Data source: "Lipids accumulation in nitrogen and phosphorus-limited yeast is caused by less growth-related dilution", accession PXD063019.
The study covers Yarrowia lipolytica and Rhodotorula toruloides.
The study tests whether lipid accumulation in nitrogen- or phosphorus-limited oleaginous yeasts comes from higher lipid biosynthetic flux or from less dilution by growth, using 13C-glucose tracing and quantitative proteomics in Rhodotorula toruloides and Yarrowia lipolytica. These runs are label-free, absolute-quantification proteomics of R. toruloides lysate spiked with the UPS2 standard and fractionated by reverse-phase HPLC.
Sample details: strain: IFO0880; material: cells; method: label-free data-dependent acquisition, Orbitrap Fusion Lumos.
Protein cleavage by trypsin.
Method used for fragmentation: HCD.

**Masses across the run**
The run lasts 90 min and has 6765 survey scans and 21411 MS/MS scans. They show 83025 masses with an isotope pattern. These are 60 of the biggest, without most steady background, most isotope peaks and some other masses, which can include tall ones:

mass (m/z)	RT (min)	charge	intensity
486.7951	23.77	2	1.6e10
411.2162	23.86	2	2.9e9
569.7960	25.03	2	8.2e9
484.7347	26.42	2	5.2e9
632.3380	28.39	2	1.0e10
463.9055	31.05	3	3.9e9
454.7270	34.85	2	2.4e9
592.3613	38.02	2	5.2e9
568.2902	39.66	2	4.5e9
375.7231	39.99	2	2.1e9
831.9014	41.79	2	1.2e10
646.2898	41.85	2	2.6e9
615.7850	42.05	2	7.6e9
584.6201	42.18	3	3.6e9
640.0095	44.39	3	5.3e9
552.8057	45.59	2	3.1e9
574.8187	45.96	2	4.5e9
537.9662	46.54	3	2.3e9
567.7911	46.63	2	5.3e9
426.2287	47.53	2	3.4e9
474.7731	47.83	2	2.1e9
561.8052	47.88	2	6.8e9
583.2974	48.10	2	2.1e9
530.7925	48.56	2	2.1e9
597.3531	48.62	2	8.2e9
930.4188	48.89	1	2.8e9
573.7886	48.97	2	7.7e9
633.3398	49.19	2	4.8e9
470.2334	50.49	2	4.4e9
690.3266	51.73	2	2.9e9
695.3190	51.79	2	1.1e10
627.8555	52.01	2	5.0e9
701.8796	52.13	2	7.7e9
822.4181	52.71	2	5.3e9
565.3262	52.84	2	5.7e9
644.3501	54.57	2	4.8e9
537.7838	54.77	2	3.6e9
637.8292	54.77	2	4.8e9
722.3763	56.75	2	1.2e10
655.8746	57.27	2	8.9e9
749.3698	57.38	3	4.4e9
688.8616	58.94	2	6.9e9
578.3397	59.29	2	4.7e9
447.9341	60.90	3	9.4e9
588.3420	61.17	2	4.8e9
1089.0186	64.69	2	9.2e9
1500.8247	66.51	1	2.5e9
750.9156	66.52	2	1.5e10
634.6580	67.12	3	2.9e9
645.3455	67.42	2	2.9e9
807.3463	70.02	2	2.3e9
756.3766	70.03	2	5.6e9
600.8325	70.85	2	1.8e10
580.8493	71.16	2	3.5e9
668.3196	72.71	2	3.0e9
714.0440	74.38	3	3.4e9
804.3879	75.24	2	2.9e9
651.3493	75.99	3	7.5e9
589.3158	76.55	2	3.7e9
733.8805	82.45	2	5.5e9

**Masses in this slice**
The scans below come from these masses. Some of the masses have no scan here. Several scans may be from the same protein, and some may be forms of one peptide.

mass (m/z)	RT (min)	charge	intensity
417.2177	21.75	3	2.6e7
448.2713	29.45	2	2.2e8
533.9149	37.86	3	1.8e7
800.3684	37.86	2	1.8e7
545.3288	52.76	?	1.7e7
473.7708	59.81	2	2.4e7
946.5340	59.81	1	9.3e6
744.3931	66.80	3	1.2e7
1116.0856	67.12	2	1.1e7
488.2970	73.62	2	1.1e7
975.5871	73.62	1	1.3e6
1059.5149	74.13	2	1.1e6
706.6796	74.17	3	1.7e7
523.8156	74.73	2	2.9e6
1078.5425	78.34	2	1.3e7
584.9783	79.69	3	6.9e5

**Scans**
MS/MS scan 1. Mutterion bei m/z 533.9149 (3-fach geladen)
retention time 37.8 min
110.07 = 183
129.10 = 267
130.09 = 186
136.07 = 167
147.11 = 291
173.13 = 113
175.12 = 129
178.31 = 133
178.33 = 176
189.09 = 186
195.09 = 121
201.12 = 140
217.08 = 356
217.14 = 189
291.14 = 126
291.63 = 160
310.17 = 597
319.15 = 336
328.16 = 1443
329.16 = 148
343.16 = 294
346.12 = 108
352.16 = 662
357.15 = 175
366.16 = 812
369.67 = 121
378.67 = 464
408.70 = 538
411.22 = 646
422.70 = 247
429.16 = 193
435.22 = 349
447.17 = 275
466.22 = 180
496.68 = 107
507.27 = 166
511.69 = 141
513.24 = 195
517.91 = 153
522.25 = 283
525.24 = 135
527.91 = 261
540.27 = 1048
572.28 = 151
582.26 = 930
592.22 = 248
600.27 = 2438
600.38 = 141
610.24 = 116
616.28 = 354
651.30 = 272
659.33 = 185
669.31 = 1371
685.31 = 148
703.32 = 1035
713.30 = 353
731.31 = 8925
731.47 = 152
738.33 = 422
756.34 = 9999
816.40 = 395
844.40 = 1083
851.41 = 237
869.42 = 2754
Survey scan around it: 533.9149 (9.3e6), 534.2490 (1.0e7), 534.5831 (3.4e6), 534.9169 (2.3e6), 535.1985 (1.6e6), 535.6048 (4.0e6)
Ion assignments:
y1 +K: 147.11
y2 +Y: 310.17
y3 +T: 411.22
y4 +E: 540.27
y5 +E: 669.31
y6 +S: 756.34
y6²⁺: 378.67
y7 +I: 869.42
y7²⁺: 435.22
b3 +N[Deamidated]GR: 329.16
b5 +PS: 513.24
b6 +S: 600.27
b7 +M: 731.31
b7²⁺: 366.16
b8 +I: 844.40
b8²⁺: 422.70
b9²⁺ +S: 466.22
y1-H2O: 129.10
y1-NH3: 130.09
y4-H2O: 522.25
y5-H2O: 651.30
y6-H2O: 738.33
y6-H2O²⁺: 369.67
y7-H2O: 851.41
b6-H2O: 582.26
b6-H2O²⁺: 291.63
b7-H2O: 713.30
b7-H2O²⁺: 357.15
a6: 572.28
a7: 703.32
a8: 816.40
prec-H2O³⁺: 527.91
internal IS-CO: 173.13
internal SE-CO: 189.09
internal IS: 201.12
internal SE: 217.08
internal SEE: 346.12
internal SEET: 447.17
imm Y: 136.07
Proposed sequence: N[Deamidated]GRPSSMISEETYK
Est. probability: 98%

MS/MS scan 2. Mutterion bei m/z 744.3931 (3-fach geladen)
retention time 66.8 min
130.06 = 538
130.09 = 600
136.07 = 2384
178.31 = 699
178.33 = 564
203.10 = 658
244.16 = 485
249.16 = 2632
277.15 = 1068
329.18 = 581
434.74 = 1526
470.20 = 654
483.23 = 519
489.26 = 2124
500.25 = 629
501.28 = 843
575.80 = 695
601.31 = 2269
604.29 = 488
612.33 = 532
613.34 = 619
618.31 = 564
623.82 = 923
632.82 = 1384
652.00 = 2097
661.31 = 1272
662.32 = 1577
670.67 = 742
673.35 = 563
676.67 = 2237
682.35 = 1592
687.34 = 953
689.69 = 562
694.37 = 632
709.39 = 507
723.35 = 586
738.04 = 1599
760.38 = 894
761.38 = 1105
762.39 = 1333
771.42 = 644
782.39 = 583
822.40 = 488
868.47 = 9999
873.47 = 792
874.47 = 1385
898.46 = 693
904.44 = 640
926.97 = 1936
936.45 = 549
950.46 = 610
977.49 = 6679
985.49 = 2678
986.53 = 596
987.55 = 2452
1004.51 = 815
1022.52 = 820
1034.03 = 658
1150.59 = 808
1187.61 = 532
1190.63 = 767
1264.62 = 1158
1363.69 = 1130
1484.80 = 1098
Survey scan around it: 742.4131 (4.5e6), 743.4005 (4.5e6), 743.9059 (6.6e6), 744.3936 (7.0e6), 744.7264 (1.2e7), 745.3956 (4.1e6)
Ion assignments:
y5: 601.31
y7 +GI: 771.42
y8 +P: 868.47
y8²⁺: 434.74
b3 +NTI: 329.18
b8: 822.40
b10 +SI: 1022.52
b11 +Q: 1150.59
b11²⁺: 575.80
b12 +N: 1264.62
b12²⁺: 632.82
b13 +V: 1363.69
b13²⁺: 682.35
y1-NH3: 130.09
y15-H2O²⁺: 782.39
b10-H2O: 1004.51
b12-H2O²⁺: 623.82
b13-H2O²⁺: 673.35
b19-H2O²⁺: 977.49
b20-H2O²⁺: 1034.03
Proposed sequence: NTIIAHN[Deamidated]GSIQNVPGIPDELK
Est. probability: 80%

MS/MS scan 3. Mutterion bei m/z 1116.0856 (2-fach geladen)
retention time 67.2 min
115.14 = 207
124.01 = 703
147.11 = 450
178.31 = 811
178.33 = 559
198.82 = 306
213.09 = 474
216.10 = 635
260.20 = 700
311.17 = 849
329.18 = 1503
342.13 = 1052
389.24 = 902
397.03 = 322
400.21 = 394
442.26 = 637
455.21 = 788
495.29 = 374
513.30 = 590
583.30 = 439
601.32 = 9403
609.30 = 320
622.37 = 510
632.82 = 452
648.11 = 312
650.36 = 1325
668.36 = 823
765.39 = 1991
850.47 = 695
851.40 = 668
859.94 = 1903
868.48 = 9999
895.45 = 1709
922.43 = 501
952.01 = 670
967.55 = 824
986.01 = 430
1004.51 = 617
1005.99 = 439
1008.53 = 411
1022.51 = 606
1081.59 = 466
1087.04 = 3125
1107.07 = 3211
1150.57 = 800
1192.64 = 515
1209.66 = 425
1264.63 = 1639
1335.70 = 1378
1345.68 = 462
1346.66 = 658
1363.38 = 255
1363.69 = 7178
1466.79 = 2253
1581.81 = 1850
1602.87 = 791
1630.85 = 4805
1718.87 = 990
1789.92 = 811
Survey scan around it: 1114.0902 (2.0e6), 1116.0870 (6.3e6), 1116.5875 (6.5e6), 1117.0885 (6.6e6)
Ion assignments:
y1 +K: 147.11
y2 +L: 260.20
y3 +E: 389.24
y5 +PD: 601.32
y8 +PGI: 868.48
y9 +V: 967.55
y10 +N: 1081.59
y14: 1466.79
y15 +N[Deamidated]: 1581.81
y16 +H: 1718.87
y16²⁺: 859.94
y17 +A: 1789.92
y17²⁺: 895.45
y18²⁺ +I: 952.01
y19²⁺ +I: 1008.53
b2 +NT: 216.10
b3 +I: 329.18
b4 +I: 442.26
b5 +A: 513.30
b6 +H: 650.36
b7 +N[Deamidated]: 765.39
b10 +GSI: 1022.51
b11 +Q: 1150.57
b12 +N: 1264.63
b12²⁺: 632.82
b13 +V: 1363.69
b16 +PGI: 1630.85
y5-H2O: 583.30
y8-H2O: 850.47
b3-H2O: 311.17
b5-H2O: 495.29
b10-H2O: 1004.51
b13-H2O: 1345.68
b13-NH3: 1346.66
a13: 1335.70
a16: 1602.87
prec-H2O²⁺: 1107.07
internal PD: 213.09
internal PDE: 342.13
Proposed sequence: NTIIAHN[Deamidated]GSIQNVPGIPDELK
Est. probability: 99%

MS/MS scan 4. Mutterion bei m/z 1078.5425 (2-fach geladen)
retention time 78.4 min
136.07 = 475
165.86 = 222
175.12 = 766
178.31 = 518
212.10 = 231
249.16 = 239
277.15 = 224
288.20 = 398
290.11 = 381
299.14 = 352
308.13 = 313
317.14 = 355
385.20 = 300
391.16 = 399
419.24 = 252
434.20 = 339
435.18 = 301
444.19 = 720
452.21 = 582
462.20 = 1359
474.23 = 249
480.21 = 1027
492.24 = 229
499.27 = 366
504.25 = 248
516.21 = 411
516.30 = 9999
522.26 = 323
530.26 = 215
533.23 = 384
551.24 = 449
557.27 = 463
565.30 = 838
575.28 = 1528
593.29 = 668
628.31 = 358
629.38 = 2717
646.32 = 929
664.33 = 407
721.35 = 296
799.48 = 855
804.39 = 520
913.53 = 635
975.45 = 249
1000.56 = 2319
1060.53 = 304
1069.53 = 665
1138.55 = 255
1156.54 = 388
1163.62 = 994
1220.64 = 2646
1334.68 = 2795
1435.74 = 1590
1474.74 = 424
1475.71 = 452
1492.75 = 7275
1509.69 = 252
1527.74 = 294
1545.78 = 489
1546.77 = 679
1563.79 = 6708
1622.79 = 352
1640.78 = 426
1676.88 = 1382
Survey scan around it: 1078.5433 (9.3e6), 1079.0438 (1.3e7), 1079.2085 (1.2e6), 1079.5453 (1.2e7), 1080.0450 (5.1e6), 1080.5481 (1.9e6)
Ion assignments:
y1 +R: 175.12
y2 +L: 288.20
y3 +M: 419.24
y4 +P: 516.30
y5 +I: 629.38
y7 +GI: 799.48
y8 +N: 913.53
y9 +S: 1000.56
y10 +Y: 1163.62
y11 +G: 1220.64
y12 +N: 1334.68
y13 +T: 1435.74
y14 +G: 1492.75
y15 +A: 1563.79
y16 +I: 1676.88
b4: 317.14
b5 +Y: 480.21
b6 +I: 593.29
b7 +A: 664.33
b8 +G: 721.35
b17: 1640.78
y4-NH3: 499.27
y14-H2O: 1474.74
y14-NH3: 1475.71
y15-H2O: 1545.78
y15-NH3: 1546.77
b3-H2O: 212.10
b4-H2O: 299.14
b5-H2O: 462.20
b6-H2O: 575.28
b7-H2O: 646.32
b9-H2O: 804.39
b11-H2O: 975.45
b16-H2O: 1509.69
b17-H2O: 1622.79
a5: 452.21
a6: 565.30
prec-H2O²⁺: 1069.53
internal YI-CO: 249.16
internal YI: 277.15
internal GSY-H2O: 290.11
internal GSY: 308.13
imm Y: 136.07
Proposed sequence: ATGSYIAGTNGYSNGIIPMLR
Est. probability: 99%

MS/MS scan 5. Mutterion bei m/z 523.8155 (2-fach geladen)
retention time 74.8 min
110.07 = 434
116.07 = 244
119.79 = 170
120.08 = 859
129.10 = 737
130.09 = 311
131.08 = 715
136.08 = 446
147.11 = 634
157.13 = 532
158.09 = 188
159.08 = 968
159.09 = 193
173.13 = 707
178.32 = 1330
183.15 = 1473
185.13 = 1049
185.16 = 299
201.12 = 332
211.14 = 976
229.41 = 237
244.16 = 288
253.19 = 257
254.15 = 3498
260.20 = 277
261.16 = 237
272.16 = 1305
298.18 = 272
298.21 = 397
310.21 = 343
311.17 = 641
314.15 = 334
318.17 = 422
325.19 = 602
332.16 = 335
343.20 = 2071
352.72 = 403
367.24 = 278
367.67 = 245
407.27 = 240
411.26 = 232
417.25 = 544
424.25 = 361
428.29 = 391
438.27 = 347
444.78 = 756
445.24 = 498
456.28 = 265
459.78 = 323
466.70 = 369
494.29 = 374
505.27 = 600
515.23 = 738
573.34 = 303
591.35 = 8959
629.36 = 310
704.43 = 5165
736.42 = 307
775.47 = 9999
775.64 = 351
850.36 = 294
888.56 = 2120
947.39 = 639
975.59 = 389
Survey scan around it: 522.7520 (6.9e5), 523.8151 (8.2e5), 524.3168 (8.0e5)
Ion assignments:
y1 +K: 147.11
y2 +I: 260.20
y3 +F: 407.27
y4 +S: 494.29
y5 +P: 591.35
y6 +L: 704.43
y6²⁺: 352.72
y7 +A: 775.47
y8 +I: 888.56
y8²⁺: 444.78
y9 +S: 975.59
b2 +AS: 159.08
b3 +I: 272.16
b4 +A: 343.20
b5 +L: 456.28
y1-H2O: 129.10
y1-NH3: 130.09
y5-H2O: 573.34
b3-H2O: 254.15
b4-H2O: 325.19
b5-H2O: 438.27
a2: 131.08
a3: 244.16
a5: 428.29
internal IA-CO: 157.13
internal SI-CO: 173.13
internal LP-CO: 183.15
internal IA: 185.13
internal SI: 201.12
internal LP: 211.14
internal FI: 261.16
internal LPS: 298.18
internal IAL: 298.21
internal PSF-H2O: 314.15
internal PSF: 332.16
internal LPSF: 445.24
imm F: 120.08
Proposed sequence: ASIALPSFIK
Est. probability: 99%

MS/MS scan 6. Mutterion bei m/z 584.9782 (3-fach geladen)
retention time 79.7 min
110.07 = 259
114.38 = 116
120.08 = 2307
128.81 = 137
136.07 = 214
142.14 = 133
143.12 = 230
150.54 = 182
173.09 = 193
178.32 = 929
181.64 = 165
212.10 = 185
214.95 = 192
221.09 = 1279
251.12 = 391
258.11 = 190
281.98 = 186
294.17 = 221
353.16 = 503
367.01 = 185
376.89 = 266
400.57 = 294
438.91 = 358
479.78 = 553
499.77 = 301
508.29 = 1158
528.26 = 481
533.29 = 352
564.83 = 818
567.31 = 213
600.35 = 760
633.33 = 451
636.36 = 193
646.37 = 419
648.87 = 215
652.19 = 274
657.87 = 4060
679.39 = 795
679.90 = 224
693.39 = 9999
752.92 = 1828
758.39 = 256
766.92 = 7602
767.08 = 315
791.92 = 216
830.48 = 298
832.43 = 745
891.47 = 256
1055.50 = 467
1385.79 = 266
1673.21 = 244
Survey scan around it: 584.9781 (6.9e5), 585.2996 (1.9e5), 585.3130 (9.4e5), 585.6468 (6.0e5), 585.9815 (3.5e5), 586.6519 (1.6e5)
Ion assignments:
y2 +MA: 221.09
b2 +HR: 294.17
b9²⁺: 479.78
b10²⁺ +G: 508.29
b11²⁺ +L: 564.83
b12²⁺ +A: 600.35
b13²⁺ +D: 657.87
b14²⁺ +A: 693.39
b15²⁺ +F: 766.92
b16²⁺ +M: 832.43
b15-NH3²⁺: 758.39
internal ADA: 258.11
imm H: 110.07
imm F: 120.08
Proposed sequence: HRPIGIGVQGLADAFMA
Est. probability: 99%

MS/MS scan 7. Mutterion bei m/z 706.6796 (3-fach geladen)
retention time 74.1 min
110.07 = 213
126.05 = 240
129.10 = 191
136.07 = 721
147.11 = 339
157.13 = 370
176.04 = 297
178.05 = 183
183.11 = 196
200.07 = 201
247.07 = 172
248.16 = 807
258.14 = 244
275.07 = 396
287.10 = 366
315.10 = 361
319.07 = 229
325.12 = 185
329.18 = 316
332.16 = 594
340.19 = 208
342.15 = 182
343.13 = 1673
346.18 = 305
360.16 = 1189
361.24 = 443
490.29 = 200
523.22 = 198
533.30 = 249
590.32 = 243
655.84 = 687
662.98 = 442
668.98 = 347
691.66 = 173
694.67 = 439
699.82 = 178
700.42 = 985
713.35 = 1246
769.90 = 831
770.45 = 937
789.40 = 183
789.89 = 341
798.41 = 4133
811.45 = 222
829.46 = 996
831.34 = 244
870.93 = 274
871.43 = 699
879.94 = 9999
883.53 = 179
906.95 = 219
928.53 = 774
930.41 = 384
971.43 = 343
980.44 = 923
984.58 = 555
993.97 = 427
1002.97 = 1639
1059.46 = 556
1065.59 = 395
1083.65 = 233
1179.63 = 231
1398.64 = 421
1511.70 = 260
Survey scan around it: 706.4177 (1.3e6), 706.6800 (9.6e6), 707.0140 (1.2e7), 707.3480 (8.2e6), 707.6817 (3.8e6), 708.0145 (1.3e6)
Ion assignments:
y1 +K: 147.11
y2 +T: 248.16
y3 +I: 361.24
y4 +E: 490.29
y6 +PI: 700.42
y7 +E: 829.46
y8 +V: 928.53
y9 +H: 1065.59
y9²⁺: 533.30
y10 +N: 1179.63
y10²⁺: 590.32
b2 +LC[Nethylmaleimide]: 342.15
y1-H2O: 129.10
y7-H2O: 811.45
imm H: 110.07
imm Y: 136.07
Proposed sequence: LC[Nethylmaleimide]YGLDM[Oxidation]NHVEPIEITK picked at isotope +2
Est. probability: 90%

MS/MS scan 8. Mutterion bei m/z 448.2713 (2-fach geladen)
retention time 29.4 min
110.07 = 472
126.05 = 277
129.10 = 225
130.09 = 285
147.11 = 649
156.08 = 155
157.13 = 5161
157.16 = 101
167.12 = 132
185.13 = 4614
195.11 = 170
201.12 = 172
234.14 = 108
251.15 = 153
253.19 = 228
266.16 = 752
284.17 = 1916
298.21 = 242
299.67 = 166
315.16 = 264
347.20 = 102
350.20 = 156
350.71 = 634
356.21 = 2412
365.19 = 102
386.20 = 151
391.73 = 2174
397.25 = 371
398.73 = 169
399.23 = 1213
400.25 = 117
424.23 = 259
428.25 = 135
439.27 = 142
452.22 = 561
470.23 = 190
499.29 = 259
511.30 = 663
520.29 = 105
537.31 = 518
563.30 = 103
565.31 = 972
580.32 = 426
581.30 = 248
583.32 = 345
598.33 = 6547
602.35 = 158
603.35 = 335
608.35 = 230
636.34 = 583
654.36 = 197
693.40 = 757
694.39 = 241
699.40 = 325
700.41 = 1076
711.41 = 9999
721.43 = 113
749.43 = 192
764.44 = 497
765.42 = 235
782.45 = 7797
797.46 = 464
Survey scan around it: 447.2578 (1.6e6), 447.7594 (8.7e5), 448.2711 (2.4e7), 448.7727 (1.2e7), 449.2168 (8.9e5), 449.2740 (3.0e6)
Ion assignments:
y1 +K: 147.11
y2 +H: 284.17
y3 +L: 397.25
y4 +N: 511.30
y5 +S: 598.33
y5²⁺: 299.67
y6 +I: 711.41
y6²⁺: 356.21
y7 +A: 782.45
y7²⁺: 391.73
b2 +IA: 185.13
b3 +I: 298.21
b5 +SN: 499.29
b7 +LH: 749.43
y1-H2O: 129.10
y1-NH3: 130.09
y2-H2O: 266.16
y5-H2O: 580.32
y5-NH3: 581.30
y6-H2O: 693.40
y6-NH3: 694.39
y6-H2O²⁺: 347.20
y7-H2O: 764.44
y7-NH3: 765.42
b2-H2O: 167.12
a2: 157.13
a7: 721.43
prec-H2O²⁺: 439.27
internal IS: 201.12
internal LH: 251.15
internal ISN: 315.16
internal NLH: 365.19
internal AISN: 386.20
internal ISNL: 428.25
internal SNLH: 452.22
imm H: 110.07
Proposed sequence: IAISNLHK
Est. probability: 99%

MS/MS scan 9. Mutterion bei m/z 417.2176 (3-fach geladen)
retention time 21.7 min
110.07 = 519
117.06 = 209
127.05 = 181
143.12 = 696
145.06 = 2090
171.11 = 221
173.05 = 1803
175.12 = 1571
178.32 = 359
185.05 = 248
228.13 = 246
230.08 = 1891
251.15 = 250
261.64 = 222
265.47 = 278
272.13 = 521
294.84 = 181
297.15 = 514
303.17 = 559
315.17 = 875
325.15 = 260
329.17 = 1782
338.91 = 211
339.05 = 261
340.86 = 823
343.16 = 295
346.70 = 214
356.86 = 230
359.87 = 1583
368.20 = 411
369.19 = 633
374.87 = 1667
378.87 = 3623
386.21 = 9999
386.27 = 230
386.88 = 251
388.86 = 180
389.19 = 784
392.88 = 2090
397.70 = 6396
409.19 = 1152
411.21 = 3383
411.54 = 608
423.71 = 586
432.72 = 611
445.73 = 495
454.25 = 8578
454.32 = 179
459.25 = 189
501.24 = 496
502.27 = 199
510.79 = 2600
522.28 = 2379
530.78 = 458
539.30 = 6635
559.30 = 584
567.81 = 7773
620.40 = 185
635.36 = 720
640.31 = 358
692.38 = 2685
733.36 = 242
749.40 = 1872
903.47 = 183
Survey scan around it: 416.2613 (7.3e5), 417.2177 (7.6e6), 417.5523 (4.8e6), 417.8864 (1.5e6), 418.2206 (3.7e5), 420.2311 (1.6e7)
Ion assignments:
y1 +R: 175.12
y3 +PN: 386.21
y4 +D: 501.24
y5²⁺ +R: 329.17
y6²⁺ +H: 397.70
y7²⁺ +L: 454.25
y8²⁺ +L: 510.79
y8³⁺: 340.86
y9²⁺ +G: 539.30
y9³⁺: 359.87
y10²⁺ +G: 567.81
y10³⁺: 378.87
b2 +N[Deamidated]G: 173.05
b3 +G: 230.08
b4 +L: 343.16
b6²⁺ +LH: 297.15
b7 +R: 749.40
b8²⁺ +D: 432.72
y2-NH3: 272.13
y3-H2O: 368.20
y3-NH3: 369.19
y5-NH3: 640.31
y6-NH3²⁺: 389.19
y7-NH3²⁺: 445.73
y8-NH3²⁺: 502.27
y9-NH3²⁺: 530.78
y10-NH3²⁺: 559.30
b4-H2O: 325.15
b8-H2O²⁺: 423.71
a2: 145.06
a4: 315.17
prec-H2O³⁺: 411.21
prec-NH3³⁺: 411.54
internal GL-CO: 143.12
internal GL: 171.11
internal GGL: 228.13
internal LH: 251.15
internal HRD: 409.19
internal LHRD: 522.28
imm H: 110.07
Proposed sequence: N[Deamidated]GGLLHRDPNR
Est. probability: 99%

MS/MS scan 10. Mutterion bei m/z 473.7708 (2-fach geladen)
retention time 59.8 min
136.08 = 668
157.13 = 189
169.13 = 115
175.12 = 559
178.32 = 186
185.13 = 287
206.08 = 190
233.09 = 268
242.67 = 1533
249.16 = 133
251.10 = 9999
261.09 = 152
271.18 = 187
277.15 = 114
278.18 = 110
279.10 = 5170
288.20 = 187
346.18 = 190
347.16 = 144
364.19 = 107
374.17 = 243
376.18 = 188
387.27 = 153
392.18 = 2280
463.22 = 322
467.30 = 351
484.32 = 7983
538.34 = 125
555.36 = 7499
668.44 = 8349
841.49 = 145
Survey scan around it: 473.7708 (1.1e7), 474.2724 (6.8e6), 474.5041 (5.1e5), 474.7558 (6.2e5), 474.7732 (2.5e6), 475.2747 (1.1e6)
Ion assignments:
y1 +R: 175.12
y2 +L: 288.20
y3 +V: 387.27
y4 +P: 484.32
y4²⁺: 242.67
y5 +A: 555.36
y5²⁺: 278.18
y6 +L: 668.44
b2 +DY: 279.10
b3 +L: 392.18
b4 +A: 463.22
y2-NH3: 271.18
y4-NH3: 467.30
y5-NH3: 538.34
b2-H2O: 261.09
b3-H2O: 374.17
a2: 251.10
a3: 364.19
internal LA-CO: 157.13
internal LA: 185.13
internal YL-CO: 249.16
internal YL: 277.15
imm Y: 136.08
Proposed sequence: DYLAPVLR
Est. probability: 99%

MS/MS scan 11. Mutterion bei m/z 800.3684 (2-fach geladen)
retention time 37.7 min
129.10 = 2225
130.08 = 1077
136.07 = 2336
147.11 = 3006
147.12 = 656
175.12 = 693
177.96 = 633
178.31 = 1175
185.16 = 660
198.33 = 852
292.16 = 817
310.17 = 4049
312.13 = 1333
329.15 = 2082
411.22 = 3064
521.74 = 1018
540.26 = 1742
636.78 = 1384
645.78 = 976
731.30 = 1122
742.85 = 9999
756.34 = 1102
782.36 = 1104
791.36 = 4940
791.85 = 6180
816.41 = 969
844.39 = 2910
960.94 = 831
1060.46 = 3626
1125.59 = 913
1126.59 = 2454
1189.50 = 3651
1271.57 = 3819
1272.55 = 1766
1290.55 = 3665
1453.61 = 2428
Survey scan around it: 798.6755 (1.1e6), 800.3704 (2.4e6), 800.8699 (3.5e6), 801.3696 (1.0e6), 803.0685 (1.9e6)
The same neutral mass as scan 1, at another charge and at about the same time. Shared peaks include that scan's b3, b7, b8, y1, y2, y3, y4 and y6.
Ion assignments:
y1 +K: 147.11
y2 +Y: 310.17
y3 +T: 411.22
y4 +E: 540.26
y6 +SE: 756.34
y11: 1271.57
y13²⁺ +GR: 742.85
b3 +N[Deamidated]GR: 329.15
b7: 731.30
b8 +I: 844.39
b10 +SE: 1060.46
b11 +E: 1189.50
b12 +T: 1290.55
b12²⁺: 645.78
b13 +Y: 1453.61
y1-H2O: 129.10
y1-NH3: 130.08
y2-H2O: 292.16
b3-NH3: 312.13
b10-H2O²⁺: 521.74
b12-H2O: 1272.55
b12-H2O²⁺: 636.78
prec-H2O²⁺: 791.36
prec-NH3²⁺: 791.85
imm Y: 136.07
Proposed sequence: N[Deamidated]GRPSSMISEETYK
Est. probability: 99%

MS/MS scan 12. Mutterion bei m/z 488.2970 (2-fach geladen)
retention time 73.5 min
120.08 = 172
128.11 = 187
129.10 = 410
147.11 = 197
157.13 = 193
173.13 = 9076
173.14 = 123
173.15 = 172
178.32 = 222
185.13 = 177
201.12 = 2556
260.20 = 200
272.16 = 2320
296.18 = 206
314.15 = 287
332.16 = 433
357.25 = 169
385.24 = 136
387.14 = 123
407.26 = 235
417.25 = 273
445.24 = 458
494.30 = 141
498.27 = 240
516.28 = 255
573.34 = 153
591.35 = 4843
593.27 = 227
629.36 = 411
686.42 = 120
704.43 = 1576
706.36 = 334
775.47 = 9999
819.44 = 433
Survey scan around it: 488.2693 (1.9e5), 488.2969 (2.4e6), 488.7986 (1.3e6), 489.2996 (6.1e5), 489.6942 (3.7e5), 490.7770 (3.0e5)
Against scan 5, the neutral mass is about 71.04 Da lighter. Shared peaks include scan 5's y1, y2, y3, y4, y5, y6 and y7. Moved by the same mass: that scan's b3 to 201.12 (b2 here), b4 to 272.16 (b3 here), b5 to 385.24 (b4 here).
Ion assignments:
y1 +K: 147.11
y2 +I: 260.20
y3 +F: 407.26
y4 +S: 494.30
y5 +P: 591.35
y5²⁺: 296.18
y6 +L: 704.43
y7 +A: 775.47
b2 +SI: 201.12
b3 +A: 272.16
b4 +L: 385.24
y1-H2O: 129.10
y5-H2O: 573.34
y6-H2O: 686.42
a2: 173.13
a4: 357.25
internal IA-CO: 157.13
internal IA: 185.13
internal PSF-H2O: 314.15
internal PSF: 332.16
internal LPSF: 445.24
imm F: 120.08
Proposed sequence: SIALPSFIK
Est. probability: 99%

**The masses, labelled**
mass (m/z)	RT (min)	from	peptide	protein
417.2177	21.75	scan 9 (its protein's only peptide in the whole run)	N[Deamidated]GGLLHRDPNR	BY PROTMAP: gi|647395598|emb|CDR37148.1| RHTO0S02e11232g1_1 [Rhodosporidium toruloides] (A0A0K3CAR4) (rests on one peptide)
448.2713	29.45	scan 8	IAISNLHK	Ribonucleoside-diphosphate reductase (A0A2S9ZXT2)
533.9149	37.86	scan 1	N[Deamidated]GRPSSMISEETYK	Ribonucleoside-diphosphate reductase (A0A2S9ZXT2)
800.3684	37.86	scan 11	N[Deamidated]GRPSSMISEETYK	Ribonucleoside-diphosphate reductase (A0A2S9ZXT2)
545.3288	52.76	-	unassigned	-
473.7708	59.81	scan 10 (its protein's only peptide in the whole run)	DYLAPVLR	Autophagy-related protein 3 (A0A2T0AD59) (rests on one peptide)
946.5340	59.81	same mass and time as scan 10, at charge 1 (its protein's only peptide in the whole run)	DYLAPVLR	Autophagy-related protein 3 (A0A2T0AD59) (rests on one peptide)
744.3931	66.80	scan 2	NTIIAHN[Deamidated]GSIQNVPGIPDELK (uncertain)	Ribonucleoside-diphosphate reductase (A0A2S9ZXT2), if the peptide is right
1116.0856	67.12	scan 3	NTIIAHN[Deamidated]GSIQNVPGIPDELK	Ribonucleoside-diphosphate reductase (A0A2S9ZXT2)
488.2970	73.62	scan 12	SIALPSFIK	Ribonucleoside-diphosphate reductase (A0A2S9ZXT2)
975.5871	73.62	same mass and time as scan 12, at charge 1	SIALPSFIK	Ribonucleoside-diphosphate reductase (A0A2S9ZXT2)
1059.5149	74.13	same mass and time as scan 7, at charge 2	LC[Nethylmaleimide]YGLDM[Oxidation]NHVEPIEITK picked at isotope +2	Ribonucleoside-diphosphate reductase (A0A2S9ZXT2)
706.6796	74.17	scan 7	LC[Nethylmaleimide]YGLDM[Oxidation]NHVEPIEITK picked at isotope +2	Ribonucleoside-diphosphate reductase (A0A2S9ZXT2)
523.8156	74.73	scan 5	ASIALPSFIK	Ribonucleoside-diphosphate reductase (A0A2S9ZXT2)
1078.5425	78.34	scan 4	ATGSYIAGTNGYSNGIIPMLR	Ribonucleoside-diphosphate reductase (A0A2S9ZXT2)
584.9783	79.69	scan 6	HRPIGIGVQGLADAFMA	Ribonucleoside-diphosphate reductase (A0A2S9ZXT2)

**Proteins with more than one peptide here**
- Scans 1, 3, 4, 5, 6, 7, 8, 11 and 12: 8 peptides of Ribonucleoside-diphosphate reductase (AAT19DRAFT_11290, A0A2S9ZXT2). These scans cover residues 26-42, 82-89, 110-123, 258-278, 448-457, 498-514 and 668-688 of its 932 residues. Scan 2 may belong here too.